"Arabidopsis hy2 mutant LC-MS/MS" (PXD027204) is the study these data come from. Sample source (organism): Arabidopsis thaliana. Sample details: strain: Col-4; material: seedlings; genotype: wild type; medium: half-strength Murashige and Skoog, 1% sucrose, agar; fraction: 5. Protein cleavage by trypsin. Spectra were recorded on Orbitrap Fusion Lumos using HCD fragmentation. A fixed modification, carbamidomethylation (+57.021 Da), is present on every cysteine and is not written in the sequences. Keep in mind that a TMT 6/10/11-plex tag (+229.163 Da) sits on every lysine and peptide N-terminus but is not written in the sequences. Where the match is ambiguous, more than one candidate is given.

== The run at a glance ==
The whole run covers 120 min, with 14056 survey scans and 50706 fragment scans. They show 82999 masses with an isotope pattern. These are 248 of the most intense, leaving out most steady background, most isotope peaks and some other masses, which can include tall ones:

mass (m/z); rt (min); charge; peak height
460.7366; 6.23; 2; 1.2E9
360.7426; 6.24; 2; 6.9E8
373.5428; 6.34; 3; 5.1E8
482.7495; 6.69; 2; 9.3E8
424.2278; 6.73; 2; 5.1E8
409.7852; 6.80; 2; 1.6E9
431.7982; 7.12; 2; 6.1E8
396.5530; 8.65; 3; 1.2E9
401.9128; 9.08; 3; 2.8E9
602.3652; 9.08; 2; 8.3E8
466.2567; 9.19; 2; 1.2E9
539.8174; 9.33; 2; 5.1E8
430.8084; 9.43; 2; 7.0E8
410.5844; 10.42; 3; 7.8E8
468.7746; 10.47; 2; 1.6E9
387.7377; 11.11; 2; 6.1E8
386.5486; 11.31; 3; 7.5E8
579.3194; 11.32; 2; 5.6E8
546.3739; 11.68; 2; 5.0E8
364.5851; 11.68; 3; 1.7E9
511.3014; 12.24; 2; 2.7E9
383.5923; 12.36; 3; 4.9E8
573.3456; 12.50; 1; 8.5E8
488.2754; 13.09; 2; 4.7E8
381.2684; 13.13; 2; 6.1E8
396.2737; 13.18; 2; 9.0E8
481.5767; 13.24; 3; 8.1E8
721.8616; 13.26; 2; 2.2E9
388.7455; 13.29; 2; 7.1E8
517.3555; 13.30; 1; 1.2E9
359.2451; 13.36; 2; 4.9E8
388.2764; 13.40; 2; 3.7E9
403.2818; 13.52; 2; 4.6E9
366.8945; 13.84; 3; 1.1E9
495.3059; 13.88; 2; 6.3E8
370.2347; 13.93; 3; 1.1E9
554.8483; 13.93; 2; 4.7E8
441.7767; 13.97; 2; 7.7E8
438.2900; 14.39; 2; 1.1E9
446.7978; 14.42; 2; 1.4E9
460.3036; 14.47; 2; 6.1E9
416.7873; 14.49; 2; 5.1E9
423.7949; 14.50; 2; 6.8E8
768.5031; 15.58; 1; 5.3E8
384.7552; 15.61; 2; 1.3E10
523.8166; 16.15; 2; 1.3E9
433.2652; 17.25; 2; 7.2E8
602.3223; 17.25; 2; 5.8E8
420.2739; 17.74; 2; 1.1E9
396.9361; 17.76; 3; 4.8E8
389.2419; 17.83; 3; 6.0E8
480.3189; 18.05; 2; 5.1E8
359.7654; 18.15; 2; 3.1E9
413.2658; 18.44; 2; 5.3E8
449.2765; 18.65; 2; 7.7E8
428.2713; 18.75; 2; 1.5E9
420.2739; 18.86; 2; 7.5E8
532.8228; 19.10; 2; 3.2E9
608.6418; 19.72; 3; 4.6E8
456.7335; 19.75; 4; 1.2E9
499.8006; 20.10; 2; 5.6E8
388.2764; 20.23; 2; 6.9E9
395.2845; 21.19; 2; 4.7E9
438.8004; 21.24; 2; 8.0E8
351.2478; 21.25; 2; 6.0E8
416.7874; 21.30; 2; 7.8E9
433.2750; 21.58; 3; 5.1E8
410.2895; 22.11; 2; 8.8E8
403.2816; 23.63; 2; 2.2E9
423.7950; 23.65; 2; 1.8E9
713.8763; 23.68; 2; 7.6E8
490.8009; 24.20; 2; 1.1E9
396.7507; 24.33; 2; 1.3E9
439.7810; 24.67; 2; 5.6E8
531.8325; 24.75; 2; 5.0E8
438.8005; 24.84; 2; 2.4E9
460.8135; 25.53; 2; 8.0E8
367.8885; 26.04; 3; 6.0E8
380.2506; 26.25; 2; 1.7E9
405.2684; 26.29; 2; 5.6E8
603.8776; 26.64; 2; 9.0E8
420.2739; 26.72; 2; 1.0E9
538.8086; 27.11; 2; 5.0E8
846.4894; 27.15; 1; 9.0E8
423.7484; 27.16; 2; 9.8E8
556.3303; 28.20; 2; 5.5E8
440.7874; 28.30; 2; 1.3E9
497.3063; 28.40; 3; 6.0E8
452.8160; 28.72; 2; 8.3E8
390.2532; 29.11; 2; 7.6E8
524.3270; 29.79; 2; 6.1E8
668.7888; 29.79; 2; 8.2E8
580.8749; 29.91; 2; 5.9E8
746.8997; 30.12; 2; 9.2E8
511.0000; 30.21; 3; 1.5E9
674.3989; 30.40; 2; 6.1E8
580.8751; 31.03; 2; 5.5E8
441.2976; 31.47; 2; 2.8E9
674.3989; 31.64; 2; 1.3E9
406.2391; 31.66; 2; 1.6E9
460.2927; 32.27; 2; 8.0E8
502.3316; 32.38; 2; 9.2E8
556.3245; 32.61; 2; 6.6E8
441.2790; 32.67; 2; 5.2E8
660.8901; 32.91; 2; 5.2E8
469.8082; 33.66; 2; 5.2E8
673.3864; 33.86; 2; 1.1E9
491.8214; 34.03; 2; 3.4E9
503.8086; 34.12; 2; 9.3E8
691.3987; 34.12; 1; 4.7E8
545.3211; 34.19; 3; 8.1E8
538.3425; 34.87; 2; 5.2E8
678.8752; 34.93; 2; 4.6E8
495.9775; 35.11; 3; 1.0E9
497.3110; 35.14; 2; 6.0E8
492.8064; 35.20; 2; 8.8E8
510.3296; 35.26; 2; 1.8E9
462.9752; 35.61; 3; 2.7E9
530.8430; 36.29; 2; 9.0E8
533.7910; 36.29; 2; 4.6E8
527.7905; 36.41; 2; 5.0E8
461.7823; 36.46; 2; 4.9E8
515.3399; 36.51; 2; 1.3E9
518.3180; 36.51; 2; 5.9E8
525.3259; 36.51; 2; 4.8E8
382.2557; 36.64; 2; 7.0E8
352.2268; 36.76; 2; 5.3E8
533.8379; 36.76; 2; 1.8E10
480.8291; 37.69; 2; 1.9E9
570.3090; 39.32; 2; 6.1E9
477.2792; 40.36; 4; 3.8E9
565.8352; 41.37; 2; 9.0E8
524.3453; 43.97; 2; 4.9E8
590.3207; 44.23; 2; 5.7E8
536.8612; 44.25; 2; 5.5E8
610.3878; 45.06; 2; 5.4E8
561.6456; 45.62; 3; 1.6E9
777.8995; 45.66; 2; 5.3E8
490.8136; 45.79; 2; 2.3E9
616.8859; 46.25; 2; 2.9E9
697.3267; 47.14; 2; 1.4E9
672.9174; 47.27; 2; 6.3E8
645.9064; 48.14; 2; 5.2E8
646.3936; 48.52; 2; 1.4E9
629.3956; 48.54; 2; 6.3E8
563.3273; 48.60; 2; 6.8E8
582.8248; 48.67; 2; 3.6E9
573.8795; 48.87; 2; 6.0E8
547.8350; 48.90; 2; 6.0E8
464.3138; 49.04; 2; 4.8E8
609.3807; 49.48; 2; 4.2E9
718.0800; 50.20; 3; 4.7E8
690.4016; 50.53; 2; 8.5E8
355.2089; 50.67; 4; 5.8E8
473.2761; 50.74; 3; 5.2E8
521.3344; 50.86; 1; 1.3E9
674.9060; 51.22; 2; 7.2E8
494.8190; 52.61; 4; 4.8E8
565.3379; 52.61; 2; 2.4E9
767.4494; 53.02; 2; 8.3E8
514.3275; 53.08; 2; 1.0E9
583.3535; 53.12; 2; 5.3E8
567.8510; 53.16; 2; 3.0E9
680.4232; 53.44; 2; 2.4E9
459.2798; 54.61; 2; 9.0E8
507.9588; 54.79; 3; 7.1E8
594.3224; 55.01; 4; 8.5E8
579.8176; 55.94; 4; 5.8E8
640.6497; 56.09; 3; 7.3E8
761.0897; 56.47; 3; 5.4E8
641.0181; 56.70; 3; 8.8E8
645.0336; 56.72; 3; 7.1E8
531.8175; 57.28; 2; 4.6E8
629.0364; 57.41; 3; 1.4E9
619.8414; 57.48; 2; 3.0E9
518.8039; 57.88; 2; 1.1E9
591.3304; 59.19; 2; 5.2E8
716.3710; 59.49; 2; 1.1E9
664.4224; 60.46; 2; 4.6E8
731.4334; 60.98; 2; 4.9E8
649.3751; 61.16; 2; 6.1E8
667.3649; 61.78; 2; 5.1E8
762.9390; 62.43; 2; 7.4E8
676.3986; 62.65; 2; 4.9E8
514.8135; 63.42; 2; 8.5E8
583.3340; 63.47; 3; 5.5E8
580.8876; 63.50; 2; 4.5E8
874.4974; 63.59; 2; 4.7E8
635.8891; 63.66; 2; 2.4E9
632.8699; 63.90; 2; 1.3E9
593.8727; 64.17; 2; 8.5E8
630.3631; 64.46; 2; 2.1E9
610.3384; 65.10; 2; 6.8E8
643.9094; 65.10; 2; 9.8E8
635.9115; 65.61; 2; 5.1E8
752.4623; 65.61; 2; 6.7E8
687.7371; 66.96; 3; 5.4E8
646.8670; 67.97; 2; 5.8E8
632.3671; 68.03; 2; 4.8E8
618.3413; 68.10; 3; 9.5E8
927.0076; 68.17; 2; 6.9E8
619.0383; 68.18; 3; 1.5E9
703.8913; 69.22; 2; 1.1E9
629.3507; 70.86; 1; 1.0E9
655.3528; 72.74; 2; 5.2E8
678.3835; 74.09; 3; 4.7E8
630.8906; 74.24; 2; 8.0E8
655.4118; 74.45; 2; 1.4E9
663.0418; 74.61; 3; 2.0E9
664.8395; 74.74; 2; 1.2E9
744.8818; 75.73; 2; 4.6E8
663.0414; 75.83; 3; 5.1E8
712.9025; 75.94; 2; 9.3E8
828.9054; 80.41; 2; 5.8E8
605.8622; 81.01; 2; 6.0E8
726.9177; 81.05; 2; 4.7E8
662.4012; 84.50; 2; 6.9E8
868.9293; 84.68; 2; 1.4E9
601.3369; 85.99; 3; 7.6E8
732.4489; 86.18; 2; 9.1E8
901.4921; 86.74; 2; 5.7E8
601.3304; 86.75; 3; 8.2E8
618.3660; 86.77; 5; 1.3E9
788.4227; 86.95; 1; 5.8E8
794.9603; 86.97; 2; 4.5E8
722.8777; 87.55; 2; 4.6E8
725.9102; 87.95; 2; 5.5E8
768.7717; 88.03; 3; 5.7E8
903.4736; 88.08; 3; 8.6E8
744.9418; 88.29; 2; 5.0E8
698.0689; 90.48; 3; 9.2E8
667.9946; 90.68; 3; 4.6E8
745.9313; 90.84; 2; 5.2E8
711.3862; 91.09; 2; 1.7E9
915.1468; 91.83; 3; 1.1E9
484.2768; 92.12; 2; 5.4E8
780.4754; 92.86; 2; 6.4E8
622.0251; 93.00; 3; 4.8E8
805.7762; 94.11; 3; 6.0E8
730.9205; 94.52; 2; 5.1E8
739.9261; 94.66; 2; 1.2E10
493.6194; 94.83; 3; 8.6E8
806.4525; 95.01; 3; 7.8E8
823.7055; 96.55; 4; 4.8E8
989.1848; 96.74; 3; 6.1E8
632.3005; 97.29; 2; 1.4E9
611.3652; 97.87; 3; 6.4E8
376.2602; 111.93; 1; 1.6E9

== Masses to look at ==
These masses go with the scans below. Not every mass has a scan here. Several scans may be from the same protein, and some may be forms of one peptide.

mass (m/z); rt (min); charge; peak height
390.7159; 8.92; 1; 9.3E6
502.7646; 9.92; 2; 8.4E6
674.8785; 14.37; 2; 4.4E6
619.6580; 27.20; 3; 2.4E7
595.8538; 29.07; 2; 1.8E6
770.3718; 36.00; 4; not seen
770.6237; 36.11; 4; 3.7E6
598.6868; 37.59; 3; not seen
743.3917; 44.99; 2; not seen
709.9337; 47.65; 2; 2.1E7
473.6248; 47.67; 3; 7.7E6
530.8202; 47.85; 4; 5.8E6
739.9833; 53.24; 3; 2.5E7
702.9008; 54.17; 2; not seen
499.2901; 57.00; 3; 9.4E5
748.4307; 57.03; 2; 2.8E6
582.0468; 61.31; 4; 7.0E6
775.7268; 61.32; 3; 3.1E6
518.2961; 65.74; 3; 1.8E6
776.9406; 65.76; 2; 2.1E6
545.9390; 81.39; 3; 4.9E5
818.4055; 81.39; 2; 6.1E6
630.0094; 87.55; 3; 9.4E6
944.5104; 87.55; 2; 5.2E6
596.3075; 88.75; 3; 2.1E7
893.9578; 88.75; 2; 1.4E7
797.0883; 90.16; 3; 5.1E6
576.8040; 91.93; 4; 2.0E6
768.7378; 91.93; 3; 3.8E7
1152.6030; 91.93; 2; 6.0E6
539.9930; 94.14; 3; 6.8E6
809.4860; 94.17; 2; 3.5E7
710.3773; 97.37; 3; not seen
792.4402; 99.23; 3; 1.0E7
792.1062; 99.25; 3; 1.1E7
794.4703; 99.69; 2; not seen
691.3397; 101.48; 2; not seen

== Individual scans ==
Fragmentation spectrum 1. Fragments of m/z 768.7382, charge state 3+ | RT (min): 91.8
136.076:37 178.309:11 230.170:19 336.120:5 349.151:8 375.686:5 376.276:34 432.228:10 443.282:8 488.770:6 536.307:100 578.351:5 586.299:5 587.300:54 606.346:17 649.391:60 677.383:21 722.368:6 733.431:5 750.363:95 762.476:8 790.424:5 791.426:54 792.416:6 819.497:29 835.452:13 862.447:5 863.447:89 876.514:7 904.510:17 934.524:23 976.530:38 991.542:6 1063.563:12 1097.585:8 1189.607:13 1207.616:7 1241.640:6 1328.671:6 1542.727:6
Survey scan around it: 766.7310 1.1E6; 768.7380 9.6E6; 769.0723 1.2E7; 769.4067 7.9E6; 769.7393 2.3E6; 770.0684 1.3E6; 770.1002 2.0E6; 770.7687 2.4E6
Proposed peptide: GNADYILSGSYDGLICK [0.99]
Interpreted peaks: {"y1": 376.276, "y2": 536.307, "y3": 649.391, "y4": 762.476, "y5": 819.497, "y6": 934.524, "y7": 1097.585, "y9": 1241.640, "y10": 1328.671, "b4": 587.300, "b5": 750.363, "b6": 863.447, "b7": 976.530, "b8": 1063.563, "b10": 1207.616, "b13": 1542.727, "b10-18": 1189.607, "a5": 722.368, "a6": 835.452, "int. YDG": 336.120, "immonium Y": 136.076, "cleaved tag": 230.170}

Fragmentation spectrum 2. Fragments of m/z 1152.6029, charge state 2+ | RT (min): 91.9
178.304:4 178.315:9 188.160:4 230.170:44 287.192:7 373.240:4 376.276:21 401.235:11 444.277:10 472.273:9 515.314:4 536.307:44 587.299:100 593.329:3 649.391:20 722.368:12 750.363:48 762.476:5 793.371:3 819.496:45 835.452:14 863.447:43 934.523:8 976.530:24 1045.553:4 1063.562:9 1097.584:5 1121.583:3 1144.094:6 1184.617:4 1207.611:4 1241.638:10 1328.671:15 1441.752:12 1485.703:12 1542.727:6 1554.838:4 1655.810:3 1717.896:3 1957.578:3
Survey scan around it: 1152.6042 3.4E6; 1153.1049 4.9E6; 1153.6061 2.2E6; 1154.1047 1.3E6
The same neutral mass as scan 1, in a different charge state and at about the same time. The peaks in common include that scan's y2, y3, y4, y5, y6, y7, y9 and y10.
Proposed peptide: GNADYILSGSYDGLICK [0.99]
Interpreted peaks: {"y1": 376.276, "y2": 536.307, "y3": 649.391, "y4": 762.476, "y5": 819.496, "y6": 934.523, "y7": 1097.584, "y8": 1184.617, "y9": 1241.638, "y10": 1328.671, "y11": 1441.752, "y12": 1554.838, "y13": 1717.896, "b1": 287.192, "b2": 401.235, "b3": 472.273, "b4": 587.299, "b5": 750.363, "b6": 863.447, "b7": 976.530, "b8": 1063.562, "b10": 1207.611, "b12": 1485.703, "b13": 1542.727, "b14": 1655.810, "b8-18": 1045.553, "a2": 373.240, "a3": 444.277, "a5": 722.368, "a6": 835.452, "prec-17^2+": 1144.094, "cleaved tag": 230.170}

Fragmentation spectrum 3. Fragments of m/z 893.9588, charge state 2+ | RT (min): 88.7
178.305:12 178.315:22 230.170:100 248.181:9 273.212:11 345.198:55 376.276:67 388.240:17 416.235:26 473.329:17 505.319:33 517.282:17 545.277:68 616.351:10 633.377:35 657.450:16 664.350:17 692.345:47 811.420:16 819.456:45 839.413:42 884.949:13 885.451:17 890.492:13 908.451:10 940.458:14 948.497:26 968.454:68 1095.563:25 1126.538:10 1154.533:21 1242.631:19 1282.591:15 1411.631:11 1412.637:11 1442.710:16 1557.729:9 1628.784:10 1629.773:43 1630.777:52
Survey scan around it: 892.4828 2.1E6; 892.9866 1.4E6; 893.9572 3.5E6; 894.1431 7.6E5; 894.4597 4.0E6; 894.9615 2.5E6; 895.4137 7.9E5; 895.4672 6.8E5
Proposed peptide: DAEFFEWQEK [0.99]
Interpreted peaks: {"y1": 376.276, "y2": 505.319, "y3": 633.377, "y4": 819.456, "y5": 948.497, "y6": 1095.563, "y7": 1242.631, "y9": 1442.710, "b1": 345.198, "b2": 416.235, "b3": 545.277, "b4": 692.345, "b5": 839.413, "b6": 968.454, "b7": 1154.533, "b8": 1282.591, "b9": 1411.631, "y3-17": 616.351, "a2": 388.240, "a3": 517.282, "a4": 664.350, "a5": 811.420, "a6": 940.458, "a7": 1126.538, "prec-18^2+": 884.949, "prec-17^2+": 885.451, "cleaved tag": 230.170, "b9 isotope": 1412.637}

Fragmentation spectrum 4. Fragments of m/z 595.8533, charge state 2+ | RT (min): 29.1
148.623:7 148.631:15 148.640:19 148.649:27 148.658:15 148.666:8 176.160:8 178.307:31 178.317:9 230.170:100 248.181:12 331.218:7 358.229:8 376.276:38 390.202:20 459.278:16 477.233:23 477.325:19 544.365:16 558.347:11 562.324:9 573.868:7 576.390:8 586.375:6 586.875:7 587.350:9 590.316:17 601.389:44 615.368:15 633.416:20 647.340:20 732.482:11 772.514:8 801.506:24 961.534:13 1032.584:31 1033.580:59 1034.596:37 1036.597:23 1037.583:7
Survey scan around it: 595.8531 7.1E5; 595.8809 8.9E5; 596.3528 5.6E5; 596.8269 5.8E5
Proposed peptide: CSLGPAK [0.98]
Interpreted peaks: {"y1": 376.276, "y3": 544.365, "y4": 601.389, "y6": 801.506, "b1": 390.202, "b2": 477.233, "b3": 590.316, "b4": 647.340, "a3": 562.324, "cleaved tag": 230.170}

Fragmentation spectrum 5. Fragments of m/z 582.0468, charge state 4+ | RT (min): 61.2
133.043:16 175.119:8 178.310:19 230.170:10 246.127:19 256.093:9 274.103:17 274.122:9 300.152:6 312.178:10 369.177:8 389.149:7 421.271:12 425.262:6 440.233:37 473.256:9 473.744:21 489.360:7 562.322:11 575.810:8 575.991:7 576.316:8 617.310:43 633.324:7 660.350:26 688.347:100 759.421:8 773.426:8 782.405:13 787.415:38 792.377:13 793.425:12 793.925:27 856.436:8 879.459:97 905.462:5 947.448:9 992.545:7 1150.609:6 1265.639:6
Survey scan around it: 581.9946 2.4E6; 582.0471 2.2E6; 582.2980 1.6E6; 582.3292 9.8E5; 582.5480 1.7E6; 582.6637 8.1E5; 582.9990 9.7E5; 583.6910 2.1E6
Proposed peptide: GADSGAVCLDGTLPGYHLHR [0.99]
Interpreted peaks: {"y1": 175.119, "y2": 312.178, "y3": 425.262, "y4": 562.322, "y6": 782.405, "y7": 879.459, "y7^2+": 440.233, "y8": 992.545, "y10": 1150.609, "y10^2+": 575.810, "y11": 1265.639, "y11^2+": 633.324, "b3": 473.256, "b5": 617.310, "b6": 688.347, "b7": 787.415, "b8": 947.448, "a6": 660.350, "a7": 759.421, "int. CL-28": 246.127, "int. ADS-18": 256.093, "int. ADS": 274.103, "int. CL": 274.122, "int. CLD": 389.149, "immonium C(cam)": 133.043, "cleaved tag": 230.170, "y10^2+ isotope": 576.316}

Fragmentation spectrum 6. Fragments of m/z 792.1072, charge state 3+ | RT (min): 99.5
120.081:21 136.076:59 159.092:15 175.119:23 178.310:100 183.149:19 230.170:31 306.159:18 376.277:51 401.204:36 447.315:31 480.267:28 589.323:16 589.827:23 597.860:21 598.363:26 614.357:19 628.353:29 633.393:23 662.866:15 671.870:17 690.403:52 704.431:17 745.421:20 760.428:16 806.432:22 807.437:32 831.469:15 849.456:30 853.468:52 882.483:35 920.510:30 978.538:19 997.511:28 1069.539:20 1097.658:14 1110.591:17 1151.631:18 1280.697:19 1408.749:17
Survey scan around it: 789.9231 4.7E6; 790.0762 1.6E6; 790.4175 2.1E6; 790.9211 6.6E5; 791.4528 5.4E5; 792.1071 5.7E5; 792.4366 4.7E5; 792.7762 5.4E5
Proposed peptide: SYPIYIGAGLLDHSELLQR [0.99]
Interpreted peaks: {"y1": 175.119, "y6": 745.421, "y7": 882.483, "y8": 997.511, "y9": 1110.591, "y11": 1280.697, "y13": 1408.749, "b2": 480.267, "b4": 690.403, "b5": 853.468, "b9": 1151.631, "immonium Y": 136.076, "cleaved tag": 230.170}

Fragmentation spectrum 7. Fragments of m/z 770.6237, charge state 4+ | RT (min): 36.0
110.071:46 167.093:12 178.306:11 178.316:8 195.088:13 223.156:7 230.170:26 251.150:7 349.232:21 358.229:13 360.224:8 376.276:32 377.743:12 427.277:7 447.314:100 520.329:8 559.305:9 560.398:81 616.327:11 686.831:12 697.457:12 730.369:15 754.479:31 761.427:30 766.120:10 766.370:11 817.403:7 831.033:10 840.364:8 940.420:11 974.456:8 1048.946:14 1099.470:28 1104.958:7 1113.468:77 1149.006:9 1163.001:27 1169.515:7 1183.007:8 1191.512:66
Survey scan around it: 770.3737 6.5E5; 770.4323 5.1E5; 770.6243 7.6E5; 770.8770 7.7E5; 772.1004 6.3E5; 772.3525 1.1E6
Proposed peptide: QSGGGNSGGGGGGGRPCYSCGEVGHLAK isolated at M+1 [0.99]
Interpreted peaks: {"y1": 376.276, "y2": 447.314, "y3": 560.398, "y4": 697.457, "y4^2+": 349.232, "y5": 754.479, "y5^2+": 377.743, "y6^2+": 427.277, "b1": 358.229, "b4": 559.305, "b5": 616.327, "b6": 730.369, "b7": 817.403, "b15^2+": 686.831, "b19^2+": 940.420, "b21^2+": 1048.946, "b22^2+": 1113.468, "b23^2+": 1163.001, "b24^2+": 1191.512, "b25^3+": 840.364, "b22-17^2+": 1104.958, "b24-17^2+": 1183.007, "prec-17^4+": 766.120, "int. GH-28": 167.093, "int. GH": 195.088, "int. HL-28": 223.156, "int. HL": 251.150, "immonium H": 110.071, "cleaved tag": 230.170, "prec-17^4+ isotope": 766.370}

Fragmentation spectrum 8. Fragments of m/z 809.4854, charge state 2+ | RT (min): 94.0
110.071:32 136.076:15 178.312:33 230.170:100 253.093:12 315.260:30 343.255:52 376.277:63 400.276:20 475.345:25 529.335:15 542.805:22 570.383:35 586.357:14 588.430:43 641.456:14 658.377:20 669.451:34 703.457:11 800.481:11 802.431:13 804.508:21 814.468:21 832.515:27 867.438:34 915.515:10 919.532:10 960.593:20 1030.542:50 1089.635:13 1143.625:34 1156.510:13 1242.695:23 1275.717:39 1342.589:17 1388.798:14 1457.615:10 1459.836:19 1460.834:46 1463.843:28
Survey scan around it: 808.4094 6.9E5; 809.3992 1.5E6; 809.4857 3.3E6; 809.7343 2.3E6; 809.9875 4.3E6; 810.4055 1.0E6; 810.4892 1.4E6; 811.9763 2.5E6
Proposed peptide: LGWIDESIVK [0.98]
Interpreted peaks: {"y1": 376.277, "y2": 475.345, "y3": 588.430, "y5": 804.508, "y6": 919.532, "y9": 1275.717, "b1": 343.255, "b2": 400.276, "b3": 586.357, "b5": 814.468, "b7": 1030.542, "b8": 1143.625, "b9": 1242.695, "a1": 315.260, "prec-18^2+": 800.481, "cleaved tag": 230.170}
Probable second peptide in the scan: LWEGSIDLVK (2+, m/z 809.48): b2 529.335, b3 658.377, y4 703.457, b5 802.431, b6 915.515, y7 960.593, y8 1089.635

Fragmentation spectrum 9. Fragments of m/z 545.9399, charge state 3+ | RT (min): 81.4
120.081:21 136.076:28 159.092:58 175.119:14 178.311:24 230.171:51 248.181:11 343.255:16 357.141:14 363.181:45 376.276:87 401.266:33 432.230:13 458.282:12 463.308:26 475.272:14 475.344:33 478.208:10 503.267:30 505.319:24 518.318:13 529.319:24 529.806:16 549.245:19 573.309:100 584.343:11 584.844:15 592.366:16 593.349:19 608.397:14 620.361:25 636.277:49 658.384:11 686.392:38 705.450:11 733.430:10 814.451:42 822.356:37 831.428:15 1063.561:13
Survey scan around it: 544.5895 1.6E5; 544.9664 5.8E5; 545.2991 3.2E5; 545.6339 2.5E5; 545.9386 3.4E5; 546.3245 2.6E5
Proposed peptide: IDDLQWSADGMR [0.99]
Interpreted peaks: {"y1": 175.119, "y3": 363.181, "y4": 478.208, "y5": 549.245, "y6": 636.277, "y7": 822.356, "b1": 343.255, "b2": 458.282, "b3": 573.309, "b4": 686.392, "b5": 814.451, "immonium W": 159.092, "cleaved tag": 230.171}

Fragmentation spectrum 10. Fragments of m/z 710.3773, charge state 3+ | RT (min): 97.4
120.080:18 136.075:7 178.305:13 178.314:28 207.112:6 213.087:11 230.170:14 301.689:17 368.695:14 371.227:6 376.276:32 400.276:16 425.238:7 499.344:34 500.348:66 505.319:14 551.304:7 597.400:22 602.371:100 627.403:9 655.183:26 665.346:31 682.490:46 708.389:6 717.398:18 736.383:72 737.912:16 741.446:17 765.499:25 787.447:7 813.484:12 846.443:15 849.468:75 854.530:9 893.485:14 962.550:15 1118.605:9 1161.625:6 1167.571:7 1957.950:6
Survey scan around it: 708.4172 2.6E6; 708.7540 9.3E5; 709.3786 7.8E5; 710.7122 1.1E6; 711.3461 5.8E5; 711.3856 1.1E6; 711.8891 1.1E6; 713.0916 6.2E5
Proposed peptide: SYANALISSFEDPEK [0.99]
Interpreted peaks: {"y1": 376.276, "y2": 505.319, "y3": 602.371, "y3^2+": 301.689, "y4": 717.398, "y5": 846.443, "y8": 1167.571, "b3": 551.304, "b4": 665.346, "b5": 736.383, "b6": 849.468, "b7": 962.550, "b9-18": 1118.605, "a5": 708.389, "int. DP": 213.087, "immonium F": 120.080, "immonium Y": 136.075, "cleaved tag": 230.170}

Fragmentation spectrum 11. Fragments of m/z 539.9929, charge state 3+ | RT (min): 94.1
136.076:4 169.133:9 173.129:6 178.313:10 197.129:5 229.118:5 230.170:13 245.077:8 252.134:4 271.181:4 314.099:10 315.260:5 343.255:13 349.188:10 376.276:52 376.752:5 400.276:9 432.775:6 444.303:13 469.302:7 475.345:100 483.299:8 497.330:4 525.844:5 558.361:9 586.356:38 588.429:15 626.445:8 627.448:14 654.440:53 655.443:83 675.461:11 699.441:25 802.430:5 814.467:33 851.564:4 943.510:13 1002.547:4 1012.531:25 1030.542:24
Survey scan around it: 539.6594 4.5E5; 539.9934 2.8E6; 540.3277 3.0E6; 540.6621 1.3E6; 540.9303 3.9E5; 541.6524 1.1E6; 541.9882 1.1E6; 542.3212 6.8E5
The same neutral mass as scan 8, in a different charge state and at about the same time. Recurring here: that scan's b1, b2, b3, b5, b7, y1, y2 and y3.
Proposed peptide: LGWIDESIVK [0.99]
Interpreted peaks: {"y1": 376.276, "y2": 475.345, "y3": 588.429, "y4": 675.461, "b1": 343.255, "b2": 400.276, "b3": 586.356, "b4": 699.441, "b5": 814.467, "b6": 943.510, "b7": 1030.542, "b7-18": 1012.531, "a1": 315.260, "a3": 558.361, "a7": 1002.547, "int. ID": 229.118, "int. DE": 245.077, "cleaved tag": 230.170}

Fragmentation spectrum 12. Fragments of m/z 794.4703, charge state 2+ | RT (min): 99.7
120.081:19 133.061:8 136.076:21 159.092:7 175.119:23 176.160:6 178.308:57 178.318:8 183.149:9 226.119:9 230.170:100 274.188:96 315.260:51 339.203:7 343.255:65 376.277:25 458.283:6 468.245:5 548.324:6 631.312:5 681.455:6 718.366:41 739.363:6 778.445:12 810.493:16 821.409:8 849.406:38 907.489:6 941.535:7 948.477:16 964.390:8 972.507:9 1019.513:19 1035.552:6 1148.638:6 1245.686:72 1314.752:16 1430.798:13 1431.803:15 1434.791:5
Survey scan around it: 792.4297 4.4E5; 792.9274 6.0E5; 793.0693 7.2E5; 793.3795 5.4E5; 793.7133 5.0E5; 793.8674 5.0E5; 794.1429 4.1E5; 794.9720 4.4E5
Proposed peptide: IPLQEYLLDVR [0.99]
Interpreted peaks: {"y1": 175.119, "y2": 274.188, "y6": 778.445, "y7": 907.489, "y8": 1035.552, "y9": 1148.638, "y10": 1245.686, "b1": 343.255, "b4": 681.455, "b5": 810.493, "b9": 1314.752, "a1": 315.260, "int. PLQ": 339.203, "int. PLQE": 468.245, "int. PLQEY": 631.312, "immonium Y": 136.076, "cleaved tag": 230.170}

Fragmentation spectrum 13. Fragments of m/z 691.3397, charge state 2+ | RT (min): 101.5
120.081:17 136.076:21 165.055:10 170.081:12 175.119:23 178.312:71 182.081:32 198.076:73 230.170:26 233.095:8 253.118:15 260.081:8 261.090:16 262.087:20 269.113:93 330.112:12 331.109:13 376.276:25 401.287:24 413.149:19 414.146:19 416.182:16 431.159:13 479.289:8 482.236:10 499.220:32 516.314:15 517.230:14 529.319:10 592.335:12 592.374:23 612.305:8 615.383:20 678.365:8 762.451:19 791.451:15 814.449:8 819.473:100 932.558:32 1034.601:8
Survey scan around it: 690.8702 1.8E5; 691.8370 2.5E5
Proposed peptide: none found

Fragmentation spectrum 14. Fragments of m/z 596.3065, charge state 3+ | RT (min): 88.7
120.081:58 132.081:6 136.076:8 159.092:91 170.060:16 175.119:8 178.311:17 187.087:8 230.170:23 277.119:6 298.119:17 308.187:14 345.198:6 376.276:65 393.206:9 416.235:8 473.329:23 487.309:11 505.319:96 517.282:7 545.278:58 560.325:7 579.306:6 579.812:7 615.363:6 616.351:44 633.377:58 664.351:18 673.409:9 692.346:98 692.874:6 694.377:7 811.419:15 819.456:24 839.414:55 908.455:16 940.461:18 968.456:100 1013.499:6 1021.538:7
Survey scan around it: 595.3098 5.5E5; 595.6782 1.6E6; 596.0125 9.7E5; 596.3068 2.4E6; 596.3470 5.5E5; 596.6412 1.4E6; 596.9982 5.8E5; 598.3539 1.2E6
The same neutral mass as scan 3, in a different charge state and at about the same time. The peaks in common include that scan's b3, b4, b5, b6, y1, y2, y3 and y4.
Proposed peptide: DAEFFEWQEK [0.99]
Interpreted peaks: {"y1": 376.276, "y2": 505.319, "y3": 633.377, "y4": 819.456, "b1": 345.198, "b2": 416.235, "b3": 545.278, "b4": 692.346, "b5": 839.414, "b6": 968.456, "y2-18": 487.309, "y3-18": 615.363, "y3-17": 616.351, "y3-18^2+": 308.187, "a3": 517.282, "a4": 664.351, "a5": 811.419, "a6": 940.461, "int. EF": 277.119, "immonium F": 120.081, "immonium W": 159.092, "cleaved tag": 230.170}

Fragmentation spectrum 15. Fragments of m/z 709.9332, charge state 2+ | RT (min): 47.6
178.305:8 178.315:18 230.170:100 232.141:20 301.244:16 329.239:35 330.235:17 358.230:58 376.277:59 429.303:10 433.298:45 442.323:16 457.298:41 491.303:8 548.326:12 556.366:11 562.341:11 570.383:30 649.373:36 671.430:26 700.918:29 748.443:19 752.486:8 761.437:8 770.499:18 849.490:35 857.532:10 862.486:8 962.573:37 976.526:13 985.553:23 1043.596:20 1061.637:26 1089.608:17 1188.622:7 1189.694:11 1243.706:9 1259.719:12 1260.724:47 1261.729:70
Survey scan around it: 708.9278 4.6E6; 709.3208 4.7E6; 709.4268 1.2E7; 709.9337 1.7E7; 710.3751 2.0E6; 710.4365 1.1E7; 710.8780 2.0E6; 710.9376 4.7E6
Proposed peptide: QVLTVSADK [0.99]
Interpreted peaks: {"y1": 376.277, "y2": 491.303, "y3": 562.341, "y4": 649.373, "y5": 748.443, "y6": 849.490, "y7": 962.573, "y8": 1061.637, "b1": 358.230, "b2": 457.298, "b3": 570.383, "b4": 671.430, "b5": 770.499, "b6": 857.532, "b8": 1043.596, "b5-18": 752.486, "a1": 330.235, "a2": 429.303, "cleaved tag": 230.170}
Probable second peptide in the scan: VLNTNVDGK (2+, m/z 709.43): y2 433.298, b2 442.323, y3 548.326, b3 556.366, y5 761.437, y6 862.486, y7 976.526, b7 985.553, y8 1089.608

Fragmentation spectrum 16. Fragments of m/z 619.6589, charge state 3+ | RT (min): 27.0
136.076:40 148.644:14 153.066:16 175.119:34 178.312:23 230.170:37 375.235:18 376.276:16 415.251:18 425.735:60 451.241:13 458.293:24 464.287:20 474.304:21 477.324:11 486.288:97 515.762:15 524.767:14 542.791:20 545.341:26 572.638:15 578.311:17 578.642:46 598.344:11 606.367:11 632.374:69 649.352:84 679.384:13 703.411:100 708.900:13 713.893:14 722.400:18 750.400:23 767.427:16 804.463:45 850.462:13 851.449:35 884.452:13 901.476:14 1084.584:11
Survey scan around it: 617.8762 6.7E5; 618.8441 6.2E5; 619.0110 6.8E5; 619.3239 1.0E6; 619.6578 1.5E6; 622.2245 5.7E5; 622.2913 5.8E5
Proposed peptide: unassigned

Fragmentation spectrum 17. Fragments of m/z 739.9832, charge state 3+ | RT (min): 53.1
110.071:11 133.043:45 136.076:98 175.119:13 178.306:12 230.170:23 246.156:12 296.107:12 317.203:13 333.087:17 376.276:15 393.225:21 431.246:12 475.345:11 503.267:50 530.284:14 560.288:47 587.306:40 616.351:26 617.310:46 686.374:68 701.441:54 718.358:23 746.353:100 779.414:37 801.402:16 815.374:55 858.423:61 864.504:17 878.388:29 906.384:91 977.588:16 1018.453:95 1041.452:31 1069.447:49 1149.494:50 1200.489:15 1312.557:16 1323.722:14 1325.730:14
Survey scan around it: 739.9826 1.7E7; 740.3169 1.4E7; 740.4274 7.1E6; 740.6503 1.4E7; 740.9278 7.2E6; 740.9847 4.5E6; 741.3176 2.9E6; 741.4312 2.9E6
Proposed peptide: SGGEGECYMCGDVGHFAR [0.99]
Interpreted peaks: {"y1": 175.119, "y2": 246.156, "y3": 393.225, "y4": 530.284, "y5": 587.306, "y6": 686.374, "y7": 801.402, "y8": 858.423, "y9": 1018.453, "y10": 1149.494, "y11": 1312.557, "b1": 317.203, "b3": 431.246, "b4": 560.288, "b5": 617.310, "b6": 746.353, "b7": 906.384, "b8": 1069.447, "b9": 1200.489, "a6": 718.358, "a7": 878.388, "a8": 1041.452, "int. CGD": 333.087, "immonium H": 110.071, "immonium C(cam)": 133.043, "immonium Y": 136.076, "cleaved tag": 230.170}

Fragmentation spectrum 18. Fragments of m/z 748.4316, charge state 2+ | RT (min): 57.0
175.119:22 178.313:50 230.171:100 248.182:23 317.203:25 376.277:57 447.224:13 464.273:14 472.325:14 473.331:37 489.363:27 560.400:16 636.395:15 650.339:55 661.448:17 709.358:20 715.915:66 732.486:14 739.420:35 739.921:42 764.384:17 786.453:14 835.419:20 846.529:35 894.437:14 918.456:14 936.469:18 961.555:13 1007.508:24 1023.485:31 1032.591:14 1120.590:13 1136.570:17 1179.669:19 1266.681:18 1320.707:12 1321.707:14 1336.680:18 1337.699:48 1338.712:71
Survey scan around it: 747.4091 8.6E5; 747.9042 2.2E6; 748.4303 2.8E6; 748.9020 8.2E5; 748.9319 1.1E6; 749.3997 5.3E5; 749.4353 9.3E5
Proposed peptide: SFADNATALK [0.99]
Interpreted peaks: {"y1": 376.277, "y2": 489.363, "y3": 560.400, "y4": 661.448, "y5": 732.486, "y6": 846.529, "y7": 961.555, "y8": 1032.591, "y9": 1179.669, "b1": 317.203, "b2": 464.273, "b4": 650.339, "b5": 764.384, "b6": 835.419, "b7": 936.469, "b8": 1007.508, "b9": 1120.590, "b7-18": 918.456, "prec-17^2+": 739.921, "cleaved tag": 230.171}
Probable second peptide in the scan: GCYVGQELIAR (2+, m/z 747.90): y1 175.119, b2 447.224, y4 472.325, b4 709.358, y7 786.453, b6 894.437, b7 1023.485, b8 1136.570

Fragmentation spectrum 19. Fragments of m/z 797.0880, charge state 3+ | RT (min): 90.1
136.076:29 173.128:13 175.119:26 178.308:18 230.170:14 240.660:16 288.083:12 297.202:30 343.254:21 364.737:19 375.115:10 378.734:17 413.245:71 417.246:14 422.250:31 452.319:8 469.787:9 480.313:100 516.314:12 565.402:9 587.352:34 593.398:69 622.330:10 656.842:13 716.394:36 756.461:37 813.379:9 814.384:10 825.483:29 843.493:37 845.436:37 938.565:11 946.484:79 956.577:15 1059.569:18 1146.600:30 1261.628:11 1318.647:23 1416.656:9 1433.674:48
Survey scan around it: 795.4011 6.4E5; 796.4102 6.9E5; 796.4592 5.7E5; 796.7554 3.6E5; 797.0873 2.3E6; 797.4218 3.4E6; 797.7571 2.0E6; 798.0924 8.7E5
Proposed peptide: LHLYSIN(+0.98)GDSLTEEAVLER [0.98]
Interpreted peaks: {"y1": 175.119, "y3": 417.246, "y4": 516.314, "y5": 587.352, "y6": 716.394, "y7": 845.436, "y8": 946.484, "y9": 1059.569, "y10": 1146.600, "y11": 1261.628, "y12": 1318.647, "y13": 1433.674, "b1": 343.254, "b2": 480.313, "b2^2+": 240.660, "b3": 593.398, "b3^2+": 297.202, "b4": 756.461, "b4^2+": 378.734, "b5": 843.493, "b5^2+": 422.250, "b6": 956.577, "b9^2+": 622.330, "y13-17": 1416.656, "b5-18": 825.483, "b5-18^2+": 413.245, "b6-18": 938.565, "b6-18^2+": 469.787, "b10-18^2+": 656.842, "a2": 452.319, "a3": 565.402, "int. N(+0.98)GD": 288.083, "int. N(+0.98)GDS": 375.115, "immonium Y": 136.076, "cleaved tag": 230.170}

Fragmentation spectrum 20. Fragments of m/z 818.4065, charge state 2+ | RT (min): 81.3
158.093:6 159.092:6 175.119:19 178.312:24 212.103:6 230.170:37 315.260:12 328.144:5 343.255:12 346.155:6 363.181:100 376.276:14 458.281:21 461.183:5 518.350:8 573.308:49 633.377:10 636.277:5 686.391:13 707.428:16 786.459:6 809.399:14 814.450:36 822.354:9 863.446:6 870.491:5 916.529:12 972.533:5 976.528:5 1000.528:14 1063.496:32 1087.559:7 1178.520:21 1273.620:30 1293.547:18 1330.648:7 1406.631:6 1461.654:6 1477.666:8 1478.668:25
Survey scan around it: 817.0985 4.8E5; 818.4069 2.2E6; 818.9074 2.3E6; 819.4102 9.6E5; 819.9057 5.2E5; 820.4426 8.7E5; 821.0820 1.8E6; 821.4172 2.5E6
The same neutral mass as scan 9, in a different charge state and at about the same time. The peaks in common include that scan's b2, b3, b4, b5, y1, y3, y6 and y7.
Proposed peptide: IDDLQWSADGMR [0.99]
Interpreted peaks: {"y1": 175.119, "y3": 363.181, "y6": 636.277, "y7": 822.354, "y9": 1063.496, "y10": 1178.520, "y11": 1293.547, "b1": 343.255, "b2": 458.281, "b3": 573.308, "b4": 686.391, "b5": 814.450, "b6": 1000.528, "b7": 1087.559, "b9": 1273.620, "b10": 1330.648, "y1-17": 158.093, "y3-17": 346.155, "y4-17": 461.183, "a1": 315.260, "a5": 786.459, "a6": 972.533, "prec-18^2+": 809.399, "immonium W": 159.092, "cleaved tag": 230.170}

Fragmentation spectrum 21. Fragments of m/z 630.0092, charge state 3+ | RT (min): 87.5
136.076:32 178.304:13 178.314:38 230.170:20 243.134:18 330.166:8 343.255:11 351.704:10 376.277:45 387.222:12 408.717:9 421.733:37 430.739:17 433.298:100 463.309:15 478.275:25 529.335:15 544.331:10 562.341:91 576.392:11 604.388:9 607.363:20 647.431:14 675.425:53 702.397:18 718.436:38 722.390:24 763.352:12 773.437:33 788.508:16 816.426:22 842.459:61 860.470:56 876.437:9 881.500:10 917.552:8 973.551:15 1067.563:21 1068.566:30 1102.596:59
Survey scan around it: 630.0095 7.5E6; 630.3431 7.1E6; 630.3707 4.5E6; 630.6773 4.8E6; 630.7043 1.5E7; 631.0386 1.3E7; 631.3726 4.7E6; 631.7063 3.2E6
Proposed peptide: VFLEYADVDGSSK [0.99]
Interpreted peaks: {"y1": 376.277, "y2": 463.309, "y4": 607.363, "y5": 722.390, "b4": 718.436, "b5": 881.500, "b7": 1067.563, "immonium Y": 136.076, "cleaved tag": 230.170}

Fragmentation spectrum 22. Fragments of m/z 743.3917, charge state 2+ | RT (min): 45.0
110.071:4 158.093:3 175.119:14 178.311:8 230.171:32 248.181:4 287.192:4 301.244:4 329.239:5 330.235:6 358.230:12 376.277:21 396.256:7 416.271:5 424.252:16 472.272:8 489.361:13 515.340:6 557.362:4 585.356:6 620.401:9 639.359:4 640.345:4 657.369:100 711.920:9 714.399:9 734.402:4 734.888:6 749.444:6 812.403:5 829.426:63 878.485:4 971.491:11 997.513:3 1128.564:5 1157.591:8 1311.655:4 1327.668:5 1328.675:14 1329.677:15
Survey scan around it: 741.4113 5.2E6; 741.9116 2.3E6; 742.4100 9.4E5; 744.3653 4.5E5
Proposed peptide: QNLEDPASNLR [0.90]
Interpreted peaks: {"y1": 175.119, "y6": 657.369, "y10": 1128.564, "b1": 358.230, "b2": 472.272, "b3": 585.356, "b4": 714.399, "b5": 829.426, "b7": 997.513, "y1-17": 158.093, "y6-18": 639.359, "y6-17": 640.345, "b5-17": 812.403, "a1": 330.235, "a3": 557.362, "prec-17^2+": 734.888, "cleaved tag": 230.171}

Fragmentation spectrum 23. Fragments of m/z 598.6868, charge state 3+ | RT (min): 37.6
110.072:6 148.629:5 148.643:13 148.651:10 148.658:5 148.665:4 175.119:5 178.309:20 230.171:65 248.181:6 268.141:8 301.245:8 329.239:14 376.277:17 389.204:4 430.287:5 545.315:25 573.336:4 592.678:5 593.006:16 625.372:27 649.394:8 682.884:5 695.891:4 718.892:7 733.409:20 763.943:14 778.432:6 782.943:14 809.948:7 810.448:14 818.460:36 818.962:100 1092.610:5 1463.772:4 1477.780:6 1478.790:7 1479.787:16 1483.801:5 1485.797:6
Proposed peptide: VTDNKECLK [0.99]
Interpreted peaks: {"y1": 376.277, "y3": 649.394, "y4": 778.432, "y6^2+": 625.372, "y7^2+": 682.884, "y8^2+": 733.409, "b1": 329.239, "b2": 430.287, "b3": 545.315, "b6^2+": 573.336, "a1": 301.245, "prec-18^3+": 592.678, "prec-17^3+": 593.006, "cleaved tag": 230.171}

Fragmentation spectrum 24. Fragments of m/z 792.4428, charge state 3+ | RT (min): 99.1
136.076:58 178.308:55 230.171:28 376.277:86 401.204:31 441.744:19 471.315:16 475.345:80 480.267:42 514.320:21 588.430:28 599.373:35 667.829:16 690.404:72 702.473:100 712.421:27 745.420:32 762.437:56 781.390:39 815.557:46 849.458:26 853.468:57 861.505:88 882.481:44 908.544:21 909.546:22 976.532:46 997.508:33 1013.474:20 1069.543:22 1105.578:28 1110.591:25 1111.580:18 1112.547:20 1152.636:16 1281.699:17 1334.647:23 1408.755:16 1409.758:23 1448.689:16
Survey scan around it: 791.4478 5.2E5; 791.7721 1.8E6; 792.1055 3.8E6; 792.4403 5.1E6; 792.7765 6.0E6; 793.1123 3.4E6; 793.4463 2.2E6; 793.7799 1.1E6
Proposed peptide: SYPIYIGAGLLDHSELLQR isolated at M+1 [0.90]
Interpreted peaks: {"y6": 745.420, "y7": 882.481, "y7^2+": 441.744, "y8": 997.508, "y9": 1110.591, "y13": 1408.755, "b2": 480.267, "b4": 690.404, "b5": 853.468, "immonium Y": 136.076, "cleaved tag": 230.171, "y13 isotope": 1409.758}

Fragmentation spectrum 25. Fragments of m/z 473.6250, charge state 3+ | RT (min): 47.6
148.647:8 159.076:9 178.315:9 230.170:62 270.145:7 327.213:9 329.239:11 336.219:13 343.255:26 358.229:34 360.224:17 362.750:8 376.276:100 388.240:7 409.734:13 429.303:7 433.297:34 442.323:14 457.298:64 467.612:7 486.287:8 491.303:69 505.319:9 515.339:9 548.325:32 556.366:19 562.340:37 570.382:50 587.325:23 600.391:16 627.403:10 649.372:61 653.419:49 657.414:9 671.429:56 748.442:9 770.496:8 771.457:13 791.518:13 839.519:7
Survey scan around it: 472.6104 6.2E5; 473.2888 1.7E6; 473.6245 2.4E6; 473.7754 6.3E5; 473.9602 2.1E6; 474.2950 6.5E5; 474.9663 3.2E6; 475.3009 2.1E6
Same neutral mass as scan 15, in a different charge state and at about the same time. Shared peaks include that scan's b3, b4, b5, y1, y2, y3, y4 and y5.
Proposed peptide: QVLTVSADK [0.99]
Interpreted peaks: {"y1": 376.276, "y2": 491.303, "y3": 562.340, "y4": 649.372, "y5": 748.442, "b1": 358.229, "b2": 457.298, "b3": 570.382, "b4": 671.429, "b5": 770.496, "b4-18": 653.419, "b6-18": 839.519, "a2": 429.303, "int. SA": 159.076, "cleaved tag": 230.170}

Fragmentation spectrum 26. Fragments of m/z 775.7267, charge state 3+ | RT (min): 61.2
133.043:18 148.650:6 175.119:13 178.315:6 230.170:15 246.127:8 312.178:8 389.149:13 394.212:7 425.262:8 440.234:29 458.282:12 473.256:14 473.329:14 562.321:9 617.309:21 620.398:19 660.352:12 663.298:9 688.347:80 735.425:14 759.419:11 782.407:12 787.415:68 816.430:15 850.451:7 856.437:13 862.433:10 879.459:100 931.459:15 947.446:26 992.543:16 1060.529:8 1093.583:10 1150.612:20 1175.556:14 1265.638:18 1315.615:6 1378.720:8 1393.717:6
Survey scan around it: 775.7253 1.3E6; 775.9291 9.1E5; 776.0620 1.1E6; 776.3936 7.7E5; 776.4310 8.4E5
The same neutral mass as scan 5, at another charge and at about the same time. Shared peaks include that scan's y3, y4, y6, y7, y7^2+, y8, y10 and y11.
Proposed peptide: GADSGAVCLDGTLPGYHLHR [0.99]
Interpreted peaks: {"y1": 175.119, "y2": 312.178, "y3": 425.262, "y4": 562.321, "y6": 782.407, "y7": 879.459, "y7^2+": 440.234, "y8": 992.543, "y9": 1093.583, "y10": 1150.612, "y11": 1265.638, "y12": 1378.720, "b3": 473.256, "b5": 617.309, "b6": 688.347, "b7": 787.415, "b8": 947.446, "b9": 1060.529, "b10": 1175.556, "y7-17": 862.433, "b12-18": 1315.615, "a6": 660.352, "a7": 759.419, "int. CLD": 389.149, "immonium C(cam)": 133.043, "cleaved tag": 230.170}

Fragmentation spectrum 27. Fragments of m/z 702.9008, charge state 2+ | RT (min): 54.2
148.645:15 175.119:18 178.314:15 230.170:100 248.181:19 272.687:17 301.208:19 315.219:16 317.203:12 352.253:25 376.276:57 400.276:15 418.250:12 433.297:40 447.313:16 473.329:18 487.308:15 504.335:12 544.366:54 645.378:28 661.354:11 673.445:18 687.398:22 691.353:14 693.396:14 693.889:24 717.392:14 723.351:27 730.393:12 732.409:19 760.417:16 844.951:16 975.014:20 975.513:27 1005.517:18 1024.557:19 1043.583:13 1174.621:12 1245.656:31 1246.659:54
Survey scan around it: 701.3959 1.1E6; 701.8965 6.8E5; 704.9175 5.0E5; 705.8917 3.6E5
Proposed peptide: AVSWSPDGK [0.99]
Interpreted peaks: {"y1": 376.276, "y2": 433.297, "y4": 645.378, "y5": 732.409, "y7": 1005.517, "b1": 301.208, "b2": 400.276, "b3": 487.308, "b5": 760.417, "prec-18^2+": 693.889, "cleaved tag": 230.170}

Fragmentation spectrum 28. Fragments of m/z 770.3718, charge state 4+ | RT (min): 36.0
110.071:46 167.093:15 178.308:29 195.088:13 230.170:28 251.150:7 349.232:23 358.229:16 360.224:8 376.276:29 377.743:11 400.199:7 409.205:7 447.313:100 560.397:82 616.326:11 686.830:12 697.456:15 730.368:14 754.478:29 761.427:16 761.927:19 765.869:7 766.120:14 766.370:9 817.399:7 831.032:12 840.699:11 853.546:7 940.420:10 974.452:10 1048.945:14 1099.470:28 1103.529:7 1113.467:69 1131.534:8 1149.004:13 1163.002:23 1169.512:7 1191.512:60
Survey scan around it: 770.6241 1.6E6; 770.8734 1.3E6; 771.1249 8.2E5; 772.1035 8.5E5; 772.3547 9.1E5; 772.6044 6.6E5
Proposed peptide: QSGGGNSGGGGGGGRPCYSCGEVGHLAK [0.90]
Interpreted peaks: {"y1": 376.276, "y2": 447.313, "y3": 560.397, "y4": 697.456, "y4^2+": 349.232, "y5": 754.478, "y5^2+": 377.743, "y6": 853.546, "y21^2+": 1131.534, "b1": 358.229, "b5": 616.326, "b6": 730.368, "b7": 817.399, "b15^2+": 686.830, "b19^2+": 940.420, "b21^2+": 1048.945, "b22^2+": 1113.467, "b23^2+": 1163.002, "b24^2+": 1191.512, "prec-18^4+": 765.869, "prec-17^4+": 766.120, "int. GH-28": 167.093, "int. GH": 195.088, "int. HL": 251.150, "immonium H": 110.071, "cleaved tag": 230.170, "prec-17^4+ isotope": 766.370}

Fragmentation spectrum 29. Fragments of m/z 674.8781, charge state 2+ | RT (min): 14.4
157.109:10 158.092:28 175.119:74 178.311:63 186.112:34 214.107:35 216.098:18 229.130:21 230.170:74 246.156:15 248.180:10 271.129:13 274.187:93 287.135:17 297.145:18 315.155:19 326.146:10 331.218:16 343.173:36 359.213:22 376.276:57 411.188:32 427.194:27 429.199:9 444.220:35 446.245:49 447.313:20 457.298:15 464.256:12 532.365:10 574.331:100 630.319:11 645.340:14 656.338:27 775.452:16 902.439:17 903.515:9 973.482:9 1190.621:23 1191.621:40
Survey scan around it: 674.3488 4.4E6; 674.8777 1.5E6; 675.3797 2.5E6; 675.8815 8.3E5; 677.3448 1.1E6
Proposed peptide: TDQAQEAK [0.99]
Interpreted peaks: {"y1": 376.276, "y2": 447.313, "y5": 775.452, "y6": 903.515, "b1": 331.218, "b2": 446.245, "b4": 645.340, "b6": 902.439, "b7": 973.482, "cleaved tag": 230.170}

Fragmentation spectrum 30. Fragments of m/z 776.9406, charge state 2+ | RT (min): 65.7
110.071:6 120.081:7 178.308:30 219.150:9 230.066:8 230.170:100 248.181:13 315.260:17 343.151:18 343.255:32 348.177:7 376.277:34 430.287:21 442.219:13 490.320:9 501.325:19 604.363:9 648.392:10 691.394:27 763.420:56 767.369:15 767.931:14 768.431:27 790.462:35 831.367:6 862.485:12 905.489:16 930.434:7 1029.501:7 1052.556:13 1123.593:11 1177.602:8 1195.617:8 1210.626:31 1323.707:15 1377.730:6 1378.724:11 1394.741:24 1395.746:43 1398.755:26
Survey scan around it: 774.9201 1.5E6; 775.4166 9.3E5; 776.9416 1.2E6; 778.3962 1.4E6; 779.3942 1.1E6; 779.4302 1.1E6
Proposed peptide: LSAFDVSNNK [0.99]
Interpreted peaks: {"y1": 376.277, "y2": 490.320, "y3": 604.363, "y4": 691.394, "y5": 790.462, "y6": 905.489, "y7": 1052.556, "y8": 1123.593, "y9": 1210.626, "b1": 343.255, "b2": 430.287, "b3": 501.325, "b4": 648.392, "b5": 763.420, "b6": 862.485, "b9": 1177.602, "a1": 315.260, "prec-18^2+": 767.931, "prec-17^2+": 768.431, "immonium F": 120.081, "cleaved tag": 230.170}

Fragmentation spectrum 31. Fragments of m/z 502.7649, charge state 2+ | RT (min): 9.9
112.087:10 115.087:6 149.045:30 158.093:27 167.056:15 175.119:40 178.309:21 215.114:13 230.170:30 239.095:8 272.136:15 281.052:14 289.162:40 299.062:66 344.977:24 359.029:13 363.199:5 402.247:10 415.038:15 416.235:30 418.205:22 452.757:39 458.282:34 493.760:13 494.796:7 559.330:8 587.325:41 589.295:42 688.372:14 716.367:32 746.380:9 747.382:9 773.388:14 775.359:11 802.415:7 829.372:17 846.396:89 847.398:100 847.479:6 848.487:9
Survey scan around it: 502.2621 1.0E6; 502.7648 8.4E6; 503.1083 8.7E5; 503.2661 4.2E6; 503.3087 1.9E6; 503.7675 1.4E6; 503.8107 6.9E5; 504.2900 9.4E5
Proposed peptide: no reliable match

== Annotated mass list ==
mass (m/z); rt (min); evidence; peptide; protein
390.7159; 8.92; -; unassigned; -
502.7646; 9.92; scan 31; unassigned; -
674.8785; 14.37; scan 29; TDQAQEAK; SRP9
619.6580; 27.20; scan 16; unassigned; -
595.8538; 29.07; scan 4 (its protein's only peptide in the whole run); CSLGPAK; hypothetical protein (A0A7G2F3F2) (rests on one peptide)
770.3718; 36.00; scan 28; QSGGGNSGGGGGGGRPCYSCGEVGHLAK; CSP3
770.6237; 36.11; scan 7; QSGGGNSGGGGGGGRPCYSCGEVGHLAK isolated at M+1; CSP3
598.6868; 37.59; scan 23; VTDNKECLK; SRP9
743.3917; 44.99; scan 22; QNLEDPASNLR; RLP44
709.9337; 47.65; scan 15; QVLTVSADK; AIP1-2
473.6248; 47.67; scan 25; QVLTVSADK; AIP1-2
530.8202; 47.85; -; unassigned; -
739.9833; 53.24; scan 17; SGGEGECYMCGDVGHFAR; CSP3
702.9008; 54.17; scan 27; AVSWSPDGK; AIP1-2
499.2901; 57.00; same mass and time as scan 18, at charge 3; SFADNATALK; VIPP1
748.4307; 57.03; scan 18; SFADNATALK; VIPP1
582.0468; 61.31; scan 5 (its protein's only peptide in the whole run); GADSGAVCLDGTLPGYHLHR; PAE12 (rests on one peptide)
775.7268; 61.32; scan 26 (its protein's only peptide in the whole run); GADSGAVCLDGTLPGYHLHR; PAE12 (rests on one peptide)
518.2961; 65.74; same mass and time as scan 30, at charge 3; LSAFDVSNNK; RLP44
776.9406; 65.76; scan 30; LSAFDVSNNK; RLP44
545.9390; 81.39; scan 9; IDDLQWSADGMR; AIP1-2
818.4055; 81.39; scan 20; IDDLQWSADGMR; AIP1-2
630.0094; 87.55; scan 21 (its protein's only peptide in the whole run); VFLEYADVDGSSK; U2AF65B (rests on one peptide)
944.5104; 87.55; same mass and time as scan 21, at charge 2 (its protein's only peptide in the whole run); VFLEYADVDGSSK; U2AF65B (rests on one peptide)
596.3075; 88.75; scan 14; DAEFFEWQEK; DHQS
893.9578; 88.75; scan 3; DAEFFEWQEK; DHQS
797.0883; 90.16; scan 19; LHLYSIN(+0.98)GDSLTEEAVLER; AIP1-2
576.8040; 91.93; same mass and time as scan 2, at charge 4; GNADYILSGSYDGLICK; AIP1-2
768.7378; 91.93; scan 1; GNADYILSGSYDGLICK; AIP1-2
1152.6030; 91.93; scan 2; GNADYILSGSYDGLICK; AIP1-2
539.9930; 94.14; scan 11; LGWIDESIVK; DHQS
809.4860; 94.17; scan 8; LGWIDESIVK; DHQS
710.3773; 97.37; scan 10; SYANALISSFEDPEK; VIPP1
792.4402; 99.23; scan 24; SYPIYIGAGLLDHSELLQR isolated at M+1; DHQS
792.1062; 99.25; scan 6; SYPIYIGAGLLDHSELLQR; DHQS
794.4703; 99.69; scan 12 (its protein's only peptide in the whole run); IPLQEYLLDVR; At2g18940 (rests on one peptide)
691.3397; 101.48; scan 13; unassigned; -

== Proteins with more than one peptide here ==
- Scans 1, 2, 9, 15, 19, 20, 25 and 27: 5 peptides of Actin-interacting protein 1-2 (AIP1-2, Q9LV35). These scans cover residues 102-113, 237-254, 335-351 and 471-489 of its 609 residues.
- Scans 3, 6, 8, 11, 14 and 24: 3 peptides of 3-dehydroquinate synthase, chloroplastic (DHQS, Q8VYV7). These scans cover residues 89-107, 272-281 and 361-370 of its 442 residues.
- Scans 7, 17 and 28: 2 peptides of Cold shock domain-containing protein 3 (CSP3, Q94C69). These scans cover residues 126-143 and 147-174 of its 301 residues.
- Scans 10 and 18: 2 peptides of Membrane-associated protein VIPP1, chloroplastic (VIPP1, O80796). These scans cover residues 84-98 and 167-176 of its 330 residues.
- Scans 22 and 30: 2 peptides of Receptor-like protein 44 (RLP44, Q9M2Y3). These scans cover residues 37-47 and 171-180 of its 274 residues.
- Scans 23 and 29: 2 peptides of Signal recognition particle 9 kDa protein (SRP9, Q9SMU7). These scans cover residues 42-50 and 53-60 of its 103 residues.